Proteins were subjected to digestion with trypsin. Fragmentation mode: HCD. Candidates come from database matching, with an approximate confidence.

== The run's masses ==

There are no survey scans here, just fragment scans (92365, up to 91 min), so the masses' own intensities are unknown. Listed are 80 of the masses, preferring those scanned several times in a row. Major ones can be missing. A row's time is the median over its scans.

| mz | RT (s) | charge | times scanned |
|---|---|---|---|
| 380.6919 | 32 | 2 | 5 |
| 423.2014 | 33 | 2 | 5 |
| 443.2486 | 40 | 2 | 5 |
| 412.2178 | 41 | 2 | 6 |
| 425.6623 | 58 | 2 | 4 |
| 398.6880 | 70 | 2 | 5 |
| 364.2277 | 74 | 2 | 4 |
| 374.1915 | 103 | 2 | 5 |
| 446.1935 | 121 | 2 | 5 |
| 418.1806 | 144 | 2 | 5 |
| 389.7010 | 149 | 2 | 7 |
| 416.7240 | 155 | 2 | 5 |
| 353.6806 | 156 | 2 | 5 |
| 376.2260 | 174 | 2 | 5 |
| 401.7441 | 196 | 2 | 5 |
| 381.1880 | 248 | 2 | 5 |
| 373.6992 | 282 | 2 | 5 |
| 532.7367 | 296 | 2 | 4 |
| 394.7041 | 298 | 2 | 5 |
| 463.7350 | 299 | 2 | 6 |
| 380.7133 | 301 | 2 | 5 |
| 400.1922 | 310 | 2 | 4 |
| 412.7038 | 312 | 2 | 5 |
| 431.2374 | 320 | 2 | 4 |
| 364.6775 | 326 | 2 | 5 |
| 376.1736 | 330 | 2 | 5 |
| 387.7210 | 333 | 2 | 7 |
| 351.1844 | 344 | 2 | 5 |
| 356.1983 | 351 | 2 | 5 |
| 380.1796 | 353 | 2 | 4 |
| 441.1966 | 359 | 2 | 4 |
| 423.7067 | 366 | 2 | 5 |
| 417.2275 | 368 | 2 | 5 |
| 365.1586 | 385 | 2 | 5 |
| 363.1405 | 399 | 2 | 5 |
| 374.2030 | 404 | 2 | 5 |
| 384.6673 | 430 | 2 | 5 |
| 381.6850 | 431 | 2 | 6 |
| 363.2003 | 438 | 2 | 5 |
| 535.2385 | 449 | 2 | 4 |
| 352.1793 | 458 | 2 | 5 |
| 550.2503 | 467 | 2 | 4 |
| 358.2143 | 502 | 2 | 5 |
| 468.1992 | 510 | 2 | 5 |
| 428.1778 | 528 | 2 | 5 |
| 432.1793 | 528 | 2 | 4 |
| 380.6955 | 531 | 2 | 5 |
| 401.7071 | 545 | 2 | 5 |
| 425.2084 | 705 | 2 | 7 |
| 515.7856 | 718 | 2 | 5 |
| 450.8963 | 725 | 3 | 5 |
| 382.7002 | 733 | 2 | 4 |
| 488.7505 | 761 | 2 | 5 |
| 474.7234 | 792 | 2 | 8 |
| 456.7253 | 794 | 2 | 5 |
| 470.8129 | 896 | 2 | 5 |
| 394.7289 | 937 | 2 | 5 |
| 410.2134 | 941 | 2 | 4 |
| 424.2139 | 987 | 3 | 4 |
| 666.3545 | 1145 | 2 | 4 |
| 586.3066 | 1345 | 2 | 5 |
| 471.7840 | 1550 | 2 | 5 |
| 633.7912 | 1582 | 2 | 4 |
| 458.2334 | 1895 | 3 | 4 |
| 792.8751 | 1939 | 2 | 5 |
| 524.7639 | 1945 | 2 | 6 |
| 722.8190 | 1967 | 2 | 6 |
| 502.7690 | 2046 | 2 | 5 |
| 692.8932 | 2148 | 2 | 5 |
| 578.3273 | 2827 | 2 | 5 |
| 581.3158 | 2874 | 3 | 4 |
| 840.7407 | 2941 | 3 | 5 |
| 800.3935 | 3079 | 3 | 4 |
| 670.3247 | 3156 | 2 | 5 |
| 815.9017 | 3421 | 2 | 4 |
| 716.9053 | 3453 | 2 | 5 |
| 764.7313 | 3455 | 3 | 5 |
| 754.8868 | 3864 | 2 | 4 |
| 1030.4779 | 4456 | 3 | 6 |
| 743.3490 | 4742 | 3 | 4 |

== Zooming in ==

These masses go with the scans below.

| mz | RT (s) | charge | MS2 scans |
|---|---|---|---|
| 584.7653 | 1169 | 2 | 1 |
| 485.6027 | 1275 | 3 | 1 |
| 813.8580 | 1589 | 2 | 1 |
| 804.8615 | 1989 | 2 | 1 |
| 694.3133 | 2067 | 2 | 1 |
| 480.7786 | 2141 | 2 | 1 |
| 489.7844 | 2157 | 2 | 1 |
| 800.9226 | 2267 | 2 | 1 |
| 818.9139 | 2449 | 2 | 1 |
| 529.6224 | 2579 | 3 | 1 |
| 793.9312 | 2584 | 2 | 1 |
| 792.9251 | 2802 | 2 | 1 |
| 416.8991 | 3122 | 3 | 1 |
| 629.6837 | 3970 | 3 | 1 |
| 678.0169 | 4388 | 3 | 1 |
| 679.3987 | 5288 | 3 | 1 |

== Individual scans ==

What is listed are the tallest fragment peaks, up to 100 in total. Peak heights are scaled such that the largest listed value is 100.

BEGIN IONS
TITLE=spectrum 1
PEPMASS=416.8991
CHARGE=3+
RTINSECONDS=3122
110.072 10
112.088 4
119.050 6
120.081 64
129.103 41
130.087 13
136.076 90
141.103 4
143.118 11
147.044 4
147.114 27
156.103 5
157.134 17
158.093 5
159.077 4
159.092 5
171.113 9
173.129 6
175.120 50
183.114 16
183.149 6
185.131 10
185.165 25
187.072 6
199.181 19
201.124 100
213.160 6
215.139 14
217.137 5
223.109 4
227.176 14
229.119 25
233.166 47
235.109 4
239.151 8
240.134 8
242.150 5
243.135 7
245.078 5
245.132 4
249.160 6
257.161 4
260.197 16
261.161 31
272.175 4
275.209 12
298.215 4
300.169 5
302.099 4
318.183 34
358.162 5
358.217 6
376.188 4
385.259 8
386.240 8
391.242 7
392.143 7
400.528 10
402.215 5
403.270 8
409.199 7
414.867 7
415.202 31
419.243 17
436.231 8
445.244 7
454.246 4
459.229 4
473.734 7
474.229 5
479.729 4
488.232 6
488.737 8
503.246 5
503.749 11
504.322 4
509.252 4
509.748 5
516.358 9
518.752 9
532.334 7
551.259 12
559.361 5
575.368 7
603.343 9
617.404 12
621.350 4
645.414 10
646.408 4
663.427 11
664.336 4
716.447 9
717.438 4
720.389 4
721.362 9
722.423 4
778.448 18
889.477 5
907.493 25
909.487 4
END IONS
Likeliest peptide: LDIEDFLQKK 99%
Fragment matches:
a2 201.124
imm. F 120.081
y1-H2O 129.103
y1 147.114
b2 229.119
y7 907.493
y6 778.448
y1-NH3 130.087
y2 275.209
y5 663.427
y4 516.358
y3-NH3 386.240
y3 403.270
y3-H2O 385.259
y7-H2O++ 445.244
y7-H2O 889.477
internal-DIE 358.162
internal-DFL 376.188
y7++ 454.246

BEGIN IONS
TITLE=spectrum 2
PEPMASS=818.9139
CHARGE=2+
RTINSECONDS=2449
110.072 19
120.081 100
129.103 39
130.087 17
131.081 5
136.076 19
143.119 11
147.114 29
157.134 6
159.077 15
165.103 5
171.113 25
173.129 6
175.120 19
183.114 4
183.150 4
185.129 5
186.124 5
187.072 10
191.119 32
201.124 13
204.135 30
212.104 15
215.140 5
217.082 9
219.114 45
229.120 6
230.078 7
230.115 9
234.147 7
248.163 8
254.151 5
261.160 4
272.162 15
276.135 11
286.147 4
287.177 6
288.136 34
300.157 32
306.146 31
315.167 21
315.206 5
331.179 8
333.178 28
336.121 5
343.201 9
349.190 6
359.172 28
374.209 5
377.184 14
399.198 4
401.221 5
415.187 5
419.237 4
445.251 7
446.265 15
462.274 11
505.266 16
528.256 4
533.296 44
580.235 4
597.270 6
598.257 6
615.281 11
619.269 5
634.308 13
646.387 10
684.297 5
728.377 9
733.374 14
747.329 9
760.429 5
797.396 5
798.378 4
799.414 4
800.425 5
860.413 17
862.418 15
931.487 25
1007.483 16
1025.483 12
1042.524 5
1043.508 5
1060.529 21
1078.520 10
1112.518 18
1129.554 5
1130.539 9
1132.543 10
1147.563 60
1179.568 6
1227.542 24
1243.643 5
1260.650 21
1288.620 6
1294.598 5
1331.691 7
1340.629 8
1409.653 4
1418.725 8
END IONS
Likeliest peptide: FASALSENGNISIEGK 99%
Fragment matches:
imm. F 120.081
y11 1147.563
b2 219.114
y5 533.296
y1-H2O 129.103
b3-H2O 288.136
internal-IEG 300.157
a2 191.119
b3 306.146
y2 204.135
y1 147.114
b4-H2O 359.172
y3 333.178
y9 931.487
y3-H2O 315.167
y10 1060.529
y12 1260.650
y1-NH3 130.087
y4 446.265
internal-AS 159.077
internal-ASA-H2O 212.104
internal-SAL 272.162
b4 377.184
internal-LS 201.124
internal-EG 187.072
internal-ASA 230.115
y11-NH3 1130.539
internal-SE 217.082
internal-ASAL 343.201
y14 1418.725
y13 1331.691
internal-AL-CO 157.134
internal-LS-CO 173.129
a4 349.190
internal-AS-CO 131.081
internal-SAL-H2O 254.151
y2-H2O 186.124
y7 760.429
y11-H2O 1129.554
internal-AL 185.129
y10-H2O 1042.524
y8-NH3 800.425
y10-NH3 1043.508
internal-NGNI 399.198
internal-LS-H2O 183.114

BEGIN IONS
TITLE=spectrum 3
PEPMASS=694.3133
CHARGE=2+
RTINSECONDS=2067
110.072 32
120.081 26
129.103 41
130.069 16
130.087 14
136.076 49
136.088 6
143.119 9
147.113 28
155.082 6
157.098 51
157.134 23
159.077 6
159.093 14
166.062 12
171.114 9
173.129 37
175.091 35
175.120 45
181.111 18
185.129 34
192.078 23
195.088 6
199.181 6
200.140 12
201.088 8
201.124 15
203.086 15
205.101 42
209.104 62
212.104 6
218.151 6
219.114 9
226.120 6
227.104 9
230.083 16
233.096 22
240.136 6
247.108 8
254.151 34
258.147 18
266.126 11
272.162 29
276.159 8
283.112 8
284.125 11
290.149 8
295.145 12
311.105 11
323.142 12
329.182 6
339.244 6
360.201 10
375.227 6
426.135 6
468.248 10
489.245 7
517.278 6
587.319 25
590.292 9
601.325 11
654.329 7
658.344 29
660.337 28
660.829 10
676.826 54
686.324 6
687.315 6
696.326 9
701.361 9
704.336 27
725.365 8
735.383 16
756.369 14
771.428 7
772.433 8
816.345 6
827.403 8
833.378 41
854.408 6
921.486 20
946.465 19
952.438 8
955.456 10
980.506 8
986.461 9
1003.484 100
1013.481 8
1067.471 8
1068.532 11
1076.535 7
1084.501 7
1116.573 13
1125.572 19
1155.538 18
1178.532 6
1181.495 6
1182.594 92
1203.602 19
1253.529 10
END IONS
Likeliest peptide: TMAETEAWSYAK 99%
Fragment matches:
imm. Y 136.076
a2 205.101
y1-H2O 129.103
y1 147.113
b2 233.096
y10 1155.538
y2-NH3 201.124
y1-NH3 130.087
imm. W 159.093
y2-H2O 200.140
y4 468.248
y8 955.456
y6 725.365
y9-NH3 1067.471
y5 654.329
y9 1084.501
y7 854.408
y2 218.151
Likely interfering peptide: LASIGLENTEANR, 2+, precursor 694.36. Ions: y1 175.120, b2 185.129, b3 272.162, y3 360.201, y4 489.245, y5 590.292, y6 704.336, y7 833.378, y8 946.465, y9 1003.484, y10 1116.573, y11 1203.602

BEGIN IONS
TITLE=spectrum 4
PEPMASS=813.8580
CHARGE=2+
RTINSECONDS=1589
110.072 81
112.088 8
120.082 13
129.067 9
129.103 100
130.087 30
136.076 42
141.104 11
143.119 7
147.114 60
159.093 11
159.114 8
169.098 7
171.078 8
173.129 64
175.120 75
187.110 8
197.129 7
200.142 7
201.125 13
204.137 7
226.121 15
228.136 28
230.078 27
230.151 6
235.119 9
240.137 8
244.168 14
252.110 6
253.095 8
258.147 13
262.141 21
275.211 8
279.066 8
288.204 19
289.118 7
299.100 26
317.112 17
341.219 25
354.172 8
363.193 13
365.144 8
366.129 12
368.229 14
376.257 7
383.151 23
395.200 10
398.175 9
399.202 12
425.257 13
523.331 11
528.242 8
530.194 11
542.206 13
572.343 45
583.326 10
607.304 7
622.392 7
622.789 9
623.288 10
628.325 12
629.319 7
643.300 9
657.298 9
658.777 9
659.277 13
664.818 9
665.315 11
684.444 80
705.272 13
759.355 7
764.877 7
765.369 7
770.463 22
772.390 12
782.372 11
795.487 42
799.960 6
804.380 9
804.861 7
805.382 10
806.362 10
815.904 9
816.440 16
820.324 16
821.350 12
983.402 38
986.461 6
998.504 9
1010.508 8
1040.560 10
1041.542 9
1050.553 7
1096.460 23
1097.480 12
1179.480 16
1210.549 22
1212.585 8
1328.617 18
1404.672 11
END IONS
Likeliest peptide: DNSVNIYYEEHDK at M+1 99%
Fragment matches:
y1-H2O 129.103
imm. H 110.072
y1 147.114
imm. Y 136.076
y7 983.402
y1-NH3 130.087
b2 230.078
b3-H2O 299.100
y9 1210.549
y2 262.141
b3 317.112
y3 399.202
b7 806.362
b4-H2O 398.175
b6 643.300
y4 528.242
a3 289.118

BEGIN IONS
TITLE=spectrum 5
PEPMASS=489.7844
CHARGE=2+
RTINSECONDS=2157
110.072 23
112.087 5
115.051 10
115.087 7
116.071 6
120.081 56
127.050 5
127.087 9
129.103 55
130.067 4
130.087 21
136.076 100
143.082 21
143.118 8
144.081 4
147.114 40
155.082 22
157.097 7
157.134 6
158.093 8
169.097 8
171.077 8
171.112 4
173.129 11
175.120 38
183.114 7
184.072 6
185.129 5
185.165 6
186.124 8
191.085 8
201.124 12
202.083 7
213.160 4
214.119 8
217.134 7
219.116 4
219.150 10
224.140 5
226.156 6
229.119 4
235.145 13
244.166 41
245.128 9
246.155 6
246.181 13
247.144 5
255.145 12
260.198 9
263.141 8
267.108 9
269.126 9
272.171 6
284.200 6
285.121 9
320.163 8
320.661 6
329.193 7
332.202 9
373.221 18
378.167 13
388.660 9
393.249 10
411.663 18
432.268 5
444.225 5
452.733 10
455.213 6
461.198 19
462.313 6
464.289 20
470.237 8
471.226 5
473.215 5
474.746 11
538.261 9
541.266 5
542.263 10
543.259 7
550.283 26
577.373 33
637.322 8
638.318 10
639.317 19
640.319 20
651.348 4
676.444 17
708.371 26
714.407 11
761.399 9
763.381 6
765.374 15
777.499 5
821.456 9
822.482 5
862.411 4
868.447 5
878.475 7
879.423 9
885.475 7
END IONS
Likeliest peptide: GGSTVIAFVK 99%
Fragment matches:
imm. F 120.081
y1-H2O 129.103
y1 147.114
y5 577.373
y1-NH3 130.087
y4 464.289
y6 676.444
y2 246.181
b2 115.051
y3 393.249
b4-H2O 285.121
b3 202.083
b3-H2O 184.072

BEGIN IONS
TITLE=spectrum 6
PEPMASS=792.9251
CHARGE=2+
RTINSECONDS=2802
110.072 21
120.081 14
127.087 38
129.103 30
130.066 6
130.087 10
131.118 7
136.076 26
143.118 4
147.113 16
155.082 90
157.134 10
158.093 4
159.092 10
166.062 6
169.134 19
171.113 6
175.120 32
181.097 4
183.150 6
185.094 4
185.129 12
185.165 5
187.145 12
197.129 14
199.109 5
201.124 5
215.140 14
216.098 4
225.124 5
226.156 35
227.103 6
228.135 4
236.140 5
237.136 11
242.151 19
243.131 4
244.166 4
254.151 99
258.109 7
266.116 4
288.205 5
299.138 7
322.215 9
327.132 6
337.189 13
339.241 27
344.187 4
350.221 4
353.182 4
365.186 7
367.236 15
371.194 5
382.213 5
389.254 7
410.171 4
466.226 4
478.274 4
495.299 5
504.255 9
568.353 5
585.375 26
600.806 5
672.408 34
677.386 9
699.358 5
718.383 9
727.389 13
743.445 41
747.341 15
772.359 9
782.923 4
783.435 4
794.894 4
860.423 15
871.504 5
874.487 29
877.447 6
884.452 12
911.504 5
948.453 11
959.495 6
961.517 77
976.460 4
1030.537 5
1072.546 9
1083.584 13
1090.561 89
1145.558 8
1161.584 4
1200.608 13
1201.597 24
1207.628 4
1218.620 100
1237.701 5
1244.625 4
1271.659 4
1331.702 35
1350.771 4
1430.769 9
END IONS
Likeliest peptide: GPVIQESMASPVTLR 99%
Fragment matches:
y11 1218.620
b3 254.151
b2 155.082
y10 1090.561
y9 961.517
y7 743.445
a2 127.087
y12 1331.702
a3 226.156
y6 672.408
y1 175.120
y8 874.487
a4 339.241
y5 585.375
y11-NH3 1201.597
internal-PV-CO 169.134
internal-IQ 242.151
b4 367.236
internal-PV 197.129
internal-TL 215.140
y11-H2O 1200.608
internal-TL-CO 187.145
y13 1430.769
y10-H2O 1072.546
y3 389.254
internal-QE 258.109
internal-VT 201.124
y11-H2O++ 600.806
y5-NH3 568.353
internal-IQE 371.194
y2 288.205
b3-H2O 236.140
b5 495.299
y1-NH3 158.093
internal-SP 185.094
internal-IQE-H2O 353.182

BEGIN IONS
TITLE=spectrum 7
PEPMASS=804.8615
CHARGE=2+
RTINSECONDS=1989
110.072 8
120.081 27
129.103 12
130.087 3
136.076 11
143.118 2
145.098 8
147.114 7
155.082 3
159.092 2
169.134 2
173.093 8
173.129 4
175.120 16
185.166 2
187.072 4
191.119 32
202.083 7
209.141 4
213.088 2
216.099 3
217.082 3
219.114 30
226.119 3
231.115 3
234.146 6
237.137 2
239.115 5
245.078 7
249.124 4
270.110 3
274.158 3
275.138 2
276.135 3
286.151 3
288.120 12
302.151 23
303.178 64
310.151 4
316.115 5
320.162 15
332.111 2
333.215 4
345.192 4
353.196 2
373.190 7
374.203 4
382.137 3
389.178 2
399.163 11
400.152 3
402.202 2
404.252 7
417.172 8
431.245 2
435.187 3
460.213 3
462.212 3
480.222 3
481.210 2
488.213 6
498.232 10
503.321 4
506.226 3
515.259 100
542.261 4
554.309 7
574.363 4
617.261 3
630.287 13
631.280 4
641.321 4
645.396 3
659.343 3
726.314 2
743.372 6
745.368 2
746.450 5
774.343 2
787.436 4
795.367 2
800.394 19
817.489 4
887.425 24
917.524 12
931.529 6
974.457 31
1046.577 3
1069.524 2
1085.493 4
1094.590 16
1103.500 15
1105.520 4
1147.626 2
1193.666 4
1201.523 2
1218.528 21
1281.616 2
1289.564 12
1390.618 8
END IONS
Likeliest peptide: AFTADESSGLDPDQR 99%
Fragment matches:
y4 515.259
y2 303.178
a2 191.119
y9 974.457
b2 219.114
imm. F 120.081
y8 887.425
b3-H2O 302.151
y11 1218.528
y7 800.394
y1 175.120
b3 320.162
y10 1103.500
y5 630.287
y12 1289.564
internal-TAD 288.120
y4-NH3 498.232
internal-TA 173.093
y13 1390.618
internal-TA-CO 145.098
b4-H2O 373.190
internal-DE 245.078
b5-H2O 488.213
y6 743.372
internal-ADE 316.115
y10-H2O 1085.493
internal-FT 249.124
internal-AD 187.072
internal-FT-H2O 231.115
y2-NH3 286.151
internal-FTAD 435.187
b5 506.226
b6-H2O 617.261
internal-TAD-H2O 270.110
internal-ES 217.082
internal-TA-H2O 155.082
internal-DES 332.111
internal-DP 213.088
Likely interfering peptide: SNNTVYNATAAGIVSK, 2+, precursor 805.41. Ions: y1 147.114, b2 202.083, y2 234.146, y3 333.215, b4 417.172, y5 503.321, y7 645.396, y10 931.529, y11 1094.590

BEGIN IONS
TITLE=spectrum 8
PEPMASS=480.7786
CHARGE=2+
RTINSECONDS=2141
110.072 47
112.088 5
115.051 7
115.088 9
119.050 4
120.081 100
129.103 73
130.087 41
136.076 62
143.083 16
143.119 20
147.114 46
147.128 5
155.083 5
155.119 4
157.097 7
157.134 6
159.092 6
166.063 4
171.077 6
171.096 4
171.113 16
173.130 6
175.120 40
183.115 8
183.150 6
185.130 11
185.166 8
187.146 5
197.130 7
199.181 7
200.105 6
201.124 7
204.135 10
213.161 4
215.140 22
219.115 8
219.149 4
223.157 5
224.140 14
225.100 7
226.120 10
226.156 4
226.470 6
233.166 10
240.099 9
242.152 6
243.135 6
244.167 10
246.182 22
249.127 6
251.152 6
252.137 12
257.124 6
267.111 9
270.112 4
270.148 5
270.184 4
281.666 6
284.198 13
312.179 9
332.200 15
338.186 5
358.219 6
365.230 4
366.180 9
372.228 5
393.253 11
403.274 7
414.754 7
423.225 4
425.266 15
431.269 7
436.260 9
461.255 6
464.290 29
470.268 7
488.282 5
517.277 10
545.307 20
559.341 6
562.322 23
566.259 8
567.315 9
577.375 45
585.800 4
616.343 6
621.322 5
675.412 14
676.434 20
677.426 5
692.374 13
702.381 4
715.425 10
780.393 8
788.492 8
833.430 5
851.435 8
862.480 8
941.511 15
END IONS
Relative to scan 5, the neutral mass is about 18.01 Da lighter. Shared peaks include that scan's b2, y1, y2, y3, y4 and y5.
Likeliest peptide: GGS[Dehydrated]TVIAFVK 70%; GGST[Dehydrated]VIAFVK 20%
Fragment matches, taking the likeliest candidate:
imm. F 120.081
y1-H2O 129.103
y1 147.114
y5 577.375
y1-NH3 130.087
y4 464.290
y2 246.182
internal-IAF 332.200
internal-VIA 284.198
internal-S[Dehydrated]TV-H2O 252.137
y3 393.253
b5-H2O 366.180
b4-H2O 267.111
internal-VIAF 431.269
y8-H2O++ 414.754
b2 115.051
internal-S[Dehydrated]TV 270.148
b3-H2O 166.063

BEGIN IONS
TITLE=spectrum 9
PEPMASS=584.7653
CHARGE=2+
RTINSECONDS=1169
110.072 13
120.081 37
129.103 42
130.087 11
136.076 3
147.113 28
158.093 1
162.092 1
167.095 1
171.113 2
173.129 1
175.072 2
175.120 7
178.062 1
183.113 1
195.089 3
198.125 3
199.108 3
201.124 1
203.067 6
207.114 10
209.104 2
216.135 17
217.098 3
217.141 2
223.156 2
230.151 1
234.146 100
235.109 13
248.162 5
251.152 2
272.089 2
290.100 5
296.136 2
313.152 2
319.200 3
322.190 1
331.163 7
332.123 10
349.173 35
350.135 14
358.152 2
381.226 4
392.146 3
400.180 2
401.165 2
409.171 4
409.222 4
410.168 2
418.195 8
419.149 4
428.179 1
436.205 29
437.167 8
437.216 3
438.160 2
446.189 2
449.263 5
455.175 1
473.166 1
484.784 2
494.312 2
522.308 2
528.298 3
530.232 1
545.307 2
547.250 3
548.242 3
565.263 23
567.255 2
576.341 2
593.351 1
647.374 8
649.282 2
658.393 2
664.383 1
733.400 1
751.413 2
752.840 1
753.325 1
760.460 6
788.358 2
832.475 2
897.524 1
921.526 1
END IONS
Likeliest peptide: no peptide assigned
Part of the spectrum fits: ISAHIAASVATK, 2+, precursor 584.84. Ions: y1 147.113, b2 201.124, y2 248.162, y3 319.200, b4 409.222, y7 647.374, b8 751.413, y8 760.460

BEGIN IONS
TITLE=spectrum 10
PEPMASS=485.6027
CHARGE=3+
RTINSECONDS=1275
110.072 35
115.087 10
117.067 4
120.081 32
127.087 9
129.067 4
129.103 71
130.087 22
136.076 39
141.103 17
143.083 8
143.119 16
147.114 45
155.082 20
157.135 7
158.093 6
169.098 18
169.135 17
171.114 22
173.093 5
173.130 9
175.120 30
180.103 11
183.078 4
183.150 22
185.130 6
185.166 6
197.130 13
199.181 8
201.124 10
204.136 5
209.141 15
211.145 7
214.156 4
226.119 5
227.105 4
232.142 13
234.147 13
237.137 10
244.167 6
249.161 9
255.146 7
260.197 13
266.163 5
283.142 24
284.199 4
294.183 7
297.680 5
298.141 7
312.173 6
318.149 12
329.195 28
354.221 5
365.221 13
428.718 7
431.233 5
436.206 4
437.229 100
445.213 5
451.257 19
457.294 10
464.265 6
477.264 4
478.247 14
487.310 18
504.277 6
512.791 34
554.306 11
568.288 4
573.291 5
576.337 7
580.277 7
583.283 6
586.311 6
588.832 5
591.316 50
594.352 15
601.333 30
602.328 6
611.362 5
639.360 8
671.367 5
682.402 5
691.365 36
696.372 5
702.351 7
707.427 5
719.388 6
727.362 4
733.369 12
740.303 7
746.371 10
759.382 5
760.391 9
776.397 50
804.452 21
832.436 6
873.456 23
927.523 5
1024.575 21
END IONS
Likeliest peptide: IGIM[Oxidation]PGYIHKPGR 99%
Fragment matches:
imm. Y 136.076
imm. H 110.072
y9++ 512.791
y1 175.120
y3 329.195
b2 171.114
y9 1024.575
a2 143.119
y5 594.352
y2 232.142
internal-GIM[Oxidation] 318.149
y10-CH4SO++ 554.306
y4 457.294
y12-CH4SO++ 639.360
y8++ 464.265
y9-NH3++ 504.277
y3-NH3 312.173
y10++ 586.311
y1-NH3 158.093
y8 927.523
y6++ 354.221
y6 707.427
b4 431.233
y5++ 297.680
y12++ 671.367
internal-PGYIH 568.288
b3 284.199

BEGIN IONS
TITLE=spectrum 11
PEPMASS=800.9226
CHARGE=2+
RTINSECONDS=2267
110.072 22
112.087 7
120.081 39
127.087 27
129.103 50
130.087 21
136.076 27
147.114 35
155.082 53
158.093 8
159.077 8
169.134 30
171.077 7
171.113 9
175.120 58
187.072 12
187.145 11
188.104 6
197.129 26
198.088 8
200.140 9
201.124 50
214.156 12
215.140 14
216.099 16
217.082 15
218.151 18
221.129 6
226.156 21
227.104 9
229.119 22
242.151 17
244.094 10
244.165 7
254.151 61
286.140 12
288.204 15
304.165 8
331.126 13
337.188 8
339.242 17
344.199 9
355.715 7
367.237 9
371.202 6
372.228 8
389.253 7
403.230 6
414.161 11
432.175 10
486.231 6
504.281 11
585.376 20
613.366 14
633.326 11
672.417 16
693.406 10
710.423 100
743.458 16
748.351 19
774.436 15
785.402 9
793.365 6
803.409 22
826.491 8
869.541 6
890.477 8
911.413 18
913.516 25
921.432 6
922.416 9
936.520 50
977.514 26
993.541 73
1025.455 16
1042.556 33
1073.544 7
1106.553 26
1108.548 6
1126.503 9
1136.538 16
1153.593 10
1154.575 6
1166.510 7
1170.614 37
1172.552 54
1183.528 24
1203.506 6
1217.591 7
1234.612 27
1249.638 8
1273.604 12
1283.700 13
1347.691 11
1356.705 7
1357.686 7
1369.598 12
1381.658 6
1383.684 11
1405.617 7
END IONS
Against scan 6, this peptide measures about 15.99 Da heavier. Recurring here: scan 6's b2, b3, b4, y1, y2, y3, y5 and y6. Shifted by that mass: that scan's y8 to 890.477, y9 to 977.514, y10 to 1106.553, y11 to 1234.612, y12 to 1347.691.
Likeliest peptide: GPVIQESM[Oxidation]ASPVTLR 99%
Fragment matches:
b3 254.151
y1 175.120
b2 155.082
y11-CH4SO 1170.614
y10-CH4SO 1042.556
a2 127.087
y11 1234.612
y10 1106.553
y9 977.514
y9-CH4SO 913.516
a3 226.156
y5 585.376
a4 339.242
y6 672.417
y2 288.204
y12-CH4SO 1283.700
y12 1347.691
b4 367.237
y8 890.477
y7++ 372.228
y1-NH3 158.093
y3 389.253
y11-NH3 1217.591
imm. R-NH3 112.087

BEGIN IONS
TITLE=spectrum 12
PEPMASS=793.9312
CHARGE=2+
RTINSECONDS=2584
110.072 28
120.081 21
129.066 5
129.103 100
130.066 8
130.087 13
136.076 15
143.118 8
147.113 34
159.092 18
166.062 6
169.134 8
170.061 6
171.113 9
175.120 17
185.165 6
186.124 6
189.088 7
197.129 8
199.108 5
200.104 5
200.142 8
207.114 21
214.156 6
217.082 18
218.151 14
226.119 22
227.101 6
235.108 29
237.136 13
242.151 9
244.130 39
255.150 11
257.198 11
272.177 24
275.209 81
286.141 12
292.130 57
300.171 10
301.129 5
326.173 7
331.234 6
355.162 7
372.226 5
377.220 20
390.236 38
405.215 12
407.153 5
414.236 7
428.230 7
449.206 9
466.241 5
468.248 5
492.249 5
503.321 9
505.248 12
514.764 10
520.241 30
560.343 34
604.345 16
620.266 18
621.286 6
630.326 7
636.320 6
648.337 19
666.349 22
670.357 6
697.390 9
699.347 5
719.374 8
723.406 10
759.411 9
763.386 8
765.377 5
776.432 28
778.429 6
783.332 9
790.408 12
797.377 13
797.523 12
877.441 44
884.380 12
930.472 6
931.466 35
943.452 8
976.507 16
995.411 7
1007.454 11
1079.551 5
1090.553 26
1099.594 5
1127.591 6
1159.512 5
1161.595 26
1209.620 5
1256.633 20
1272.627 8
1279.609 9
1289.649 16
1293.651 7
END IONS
Likeliest peptide: GVLREDFNPVEIAK 99%
Fragment matches:
a2 129.103
b8 931.466
y1 147.113
y10 1161.595
imm. F 120.081
b11 1256.633
y2 218.151
y1-NH3 130.087
b9++ 514.764
y2-H2O 200.142
internal-PVE 326.173
y3 331.234
b10 1127.591
b6 670.357
b8++ 466.241
a10 1099.594

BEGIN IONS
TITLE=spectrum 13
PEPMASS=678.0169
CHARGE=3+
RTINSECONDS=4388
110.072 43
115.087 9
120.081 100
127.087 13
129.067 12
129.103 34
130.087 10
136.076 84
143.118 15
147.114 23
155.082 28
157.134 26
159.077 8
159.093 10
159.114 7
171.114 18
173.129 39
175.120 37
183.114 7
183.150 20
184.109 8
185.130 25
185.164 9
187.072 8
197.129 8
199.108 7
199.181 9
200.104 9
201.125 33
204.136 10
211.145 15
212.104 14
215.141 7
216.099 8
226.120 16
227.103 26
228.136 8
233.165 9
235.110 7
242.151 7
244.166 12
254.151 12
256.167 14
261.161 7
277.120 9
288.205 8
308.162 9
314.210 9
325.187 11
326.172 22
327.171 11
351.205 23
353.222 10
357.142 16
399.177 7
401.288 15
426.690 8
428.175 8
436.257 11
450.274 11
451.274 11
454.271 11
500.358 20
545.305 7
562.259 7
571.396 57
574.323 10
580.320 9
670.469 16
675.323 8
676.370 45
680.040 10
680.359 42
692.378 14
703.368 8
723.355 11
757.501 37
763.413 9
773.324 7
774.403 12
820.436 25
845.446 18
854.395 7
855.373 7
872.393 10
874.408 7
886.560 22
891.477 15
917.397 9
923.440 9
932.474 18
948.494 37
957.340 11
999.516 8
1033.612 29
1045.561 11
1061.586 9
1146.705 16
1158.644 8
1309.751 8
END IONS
Likeliest peptide: NTIEDEAVVLGAGAFEVAAR 99%
Fragment matches:
imm. F 120.081
y10 948.494
y1 175.120
y8 820.436
y9 891.477
y6 692.378
b8 872.393
y11 1061.586
y7 763.413
b2 216.099
b8-H2O 854.395
b8-NH3 855.373
b7 773.324
y5 545.305
Likely interfering peptide: NPIFNHYLFESVAVLIR, 3+, precursor 678.04. Ions: b2 212.104, y2 288.205, b3 325.187, y3 401.288, y4 500.358, y5 571.396, y6 670.469, y7 757.501, b8 999.516, y9 1033.612, y11 1309.751

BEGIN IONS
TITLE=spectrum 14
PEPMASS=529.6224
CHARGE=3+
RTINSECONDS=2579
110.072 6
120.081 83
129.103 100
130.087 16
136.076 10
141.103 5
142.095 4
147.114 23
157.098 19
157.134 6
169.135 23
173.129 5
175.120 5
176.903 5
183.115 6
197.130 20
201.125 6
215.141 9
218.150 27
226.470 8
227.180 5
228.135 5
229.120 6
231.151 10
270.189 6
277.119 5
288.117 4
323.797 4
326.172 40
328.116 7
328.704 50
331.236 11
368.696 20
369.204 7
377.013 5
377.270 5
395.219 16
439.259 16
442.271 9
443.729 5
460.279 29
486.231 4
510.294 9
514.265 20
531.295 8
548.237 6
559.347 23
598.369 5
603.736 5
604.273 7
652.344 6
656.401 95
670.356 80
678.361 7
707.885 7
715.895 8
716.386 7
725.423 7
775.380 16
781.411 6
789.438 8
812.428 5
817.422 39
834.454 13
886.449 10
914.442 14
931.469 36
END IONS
Same neutral mass as scan 12, at another charge and at about the same time. Shared peaks include scan 12's b6, b8, y1, y2 and y3.
Likeliest peptide: GVLREDFNPVEIAK 99%
Fragment matches:
a2 129.103
y6 656.401
imm. F 120.081
b6 670.356
y6++ 328.704
internal-PVE 326.172
b7 817.422
b8 931.469
y4 460.279
y2 218.150
internal-PV-CO 169.135
y5 559.347
y1 147.114
internal-PV 197.130
internal-LRED 514.265
b2 157.098
y1-NH3 130.087
internal-PVEI 439.259
b8-NH3 914.442
y3 331.236
internal-PVEIA 510.294
y4-H2O 442.271
y12++ 715.895
b6-H2O 652.344
internal-VE 229.120
y2-NH3 201.125

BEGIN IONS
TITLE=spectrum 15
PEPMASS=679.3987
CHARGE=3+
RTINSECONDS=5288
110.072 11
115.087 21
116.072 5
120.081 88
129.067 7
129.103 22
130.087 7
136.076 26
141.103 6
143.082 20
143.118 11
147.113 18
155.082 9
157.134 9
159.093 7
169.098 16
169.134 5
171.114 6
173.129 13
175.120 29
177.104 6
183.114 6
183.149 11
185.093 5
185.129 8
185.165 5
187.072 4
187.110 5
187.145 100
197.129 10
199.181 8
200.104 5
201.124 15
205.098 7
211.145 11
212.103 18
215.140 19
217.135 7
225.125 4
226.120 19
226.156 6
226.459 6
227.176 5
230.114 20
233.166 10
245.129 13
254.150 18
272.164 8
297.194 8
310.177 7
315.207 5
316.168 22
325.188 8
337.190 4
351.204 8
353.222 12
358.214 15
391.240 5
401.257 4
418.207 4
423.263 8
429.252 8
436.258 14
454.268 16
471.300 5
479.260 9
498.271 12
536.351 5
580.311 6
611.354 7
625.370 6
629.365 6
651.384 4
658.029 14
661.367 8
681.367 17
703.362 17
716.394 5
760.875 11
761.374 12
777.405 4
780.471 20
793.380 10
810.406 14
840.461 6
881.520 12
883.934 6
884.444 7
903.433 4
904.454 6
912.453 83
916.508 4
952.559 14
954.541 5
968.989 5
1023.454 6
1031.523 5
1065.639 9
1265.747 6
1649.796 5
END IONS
Likeliest peptide: AASLPAFISLLATPFILYK 99%
Fragment matches:
imm. F 120.081
imm. Y 136.076
internal-PAF 316.168
y1-H2O 129.103
a2 115.087
b3 230.114
b2 143.082
y6 780.471
b3-H2O 212.103
y1 147.113
internal-ASL-H2O 254.150
internal-PFI 358.214
y8 952.559
y7 881.520
y9 1065.639
b4-H2O 325.188
internal-ASL 272.164
internal-LPAF 429.252
y3 423.263
y1-NH3 130.087
y2 310.177
y11 1265.747
b9-H2O 840.461
internal-PAFISL 629.365
y4 536.351
internal-PFIL 471.300

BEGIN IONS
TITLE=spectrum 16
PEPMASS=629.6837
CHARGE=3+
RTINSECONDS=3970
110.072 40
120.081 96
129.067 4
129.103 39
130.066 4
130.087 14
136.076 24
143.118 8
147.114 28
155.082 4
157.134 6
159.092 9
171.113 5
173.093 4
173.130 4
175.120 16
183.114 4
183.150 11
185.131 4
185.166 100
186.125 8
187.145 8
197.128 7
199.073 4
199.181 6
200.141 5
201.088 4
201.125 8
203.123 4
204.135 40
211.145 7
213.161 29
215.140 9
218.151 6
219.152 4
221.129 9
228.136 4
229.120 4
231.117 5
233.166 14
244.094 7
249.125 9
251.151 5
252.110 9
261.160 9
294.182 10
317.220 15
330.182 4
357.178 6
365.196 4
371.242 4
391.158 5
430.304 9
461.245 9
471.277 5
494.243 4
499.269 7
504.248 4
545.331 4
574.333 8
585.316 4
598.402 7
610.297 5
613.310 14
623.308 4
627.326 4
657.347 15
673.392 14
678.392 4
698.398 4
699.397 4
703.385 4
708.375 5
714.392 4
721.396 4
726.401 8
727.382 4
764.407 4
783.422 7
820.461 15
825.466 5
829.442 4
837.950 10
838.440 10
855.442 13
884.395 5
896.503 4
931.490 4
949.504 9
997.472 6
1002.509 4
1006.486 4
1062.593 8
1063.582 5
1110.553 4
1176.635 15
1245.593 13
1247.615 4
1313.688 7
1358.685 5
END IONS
Likeliest peptide: IVFTIHNLEFGADLIGK 99%
Fragment matches:
a2 185.166
imm. F 120.081
y2 204.135
imm. H 110.072
y1-H2O 129.103
b2 213.161
y1 147.114
y8 820.461
y3 317.220
y12++ 657.347
y11 1176.635
y1-NH3 130.087
y7 673.392
y15++ 837.950
y4 430.304
y9 949.504
internal-FT-CO 221.129
internal-TI 215.140
internal-FT 249.125
internal-HN 252.110
internal-TI-CO 187.145
y2-H2O 186.125
internal-DL-CO 201.125
y10 1062.593
internal-IG-CO 143.118
internal-FTIH 499.269
internal-GAD 244.094
y12 1313.688
internal-TI-H2O 197.128
internal-NLE 357.178
internal-NL-CO 200.141
internal-IH 251.151
internal-IG 171.113
b7 825.466
y5 545.331
internal-IHN 365.196
y9-H2O 931.490
y15-NH3++ 829.442
internal-NLEF 504.248
internal-GA 129.067
internal-DL 229.120
internal-NL 228.136

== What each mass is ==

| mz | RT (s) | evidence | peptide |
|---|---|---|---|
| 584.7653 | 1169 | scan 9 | unknown |
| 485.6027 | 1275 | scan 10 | IGIM[Oxidation]PGYIHKPGR |
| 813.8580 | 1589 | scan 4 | DNSVNIYYEEHDK at M+1 |
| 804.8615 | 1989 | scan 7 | AFTADESSGLDPDQR |
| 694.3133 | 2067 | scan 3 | TMAETEAWSYAK |
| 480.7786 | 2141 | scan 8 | GGS[Dehydrated]TVIAFVK (site uncertain) |
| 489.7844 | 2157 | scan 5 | GGSTVIAFVK |
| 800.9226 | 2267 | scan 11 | GPVIQESM[Oxidation]ASPVTLR |
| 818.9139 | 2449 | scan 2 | FASALSENGNISIEGK |
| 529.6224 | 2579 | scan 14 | GVLREDFNPVEIAK |
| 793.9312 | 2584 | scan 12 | GVLREDFNPVEIAK |
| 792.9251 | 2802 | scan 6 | GPVIQESMASPVTLR |
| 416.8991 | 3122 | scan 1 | LDIEDFLQKK |
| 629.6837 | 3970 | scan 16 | IVFTIHNLEFGADLIGK |
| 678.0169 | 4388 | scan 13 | NTIEDEAVVLGAGAFEVAAR |
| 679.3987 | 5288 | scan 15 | AASLPAFISLLATPFILYK |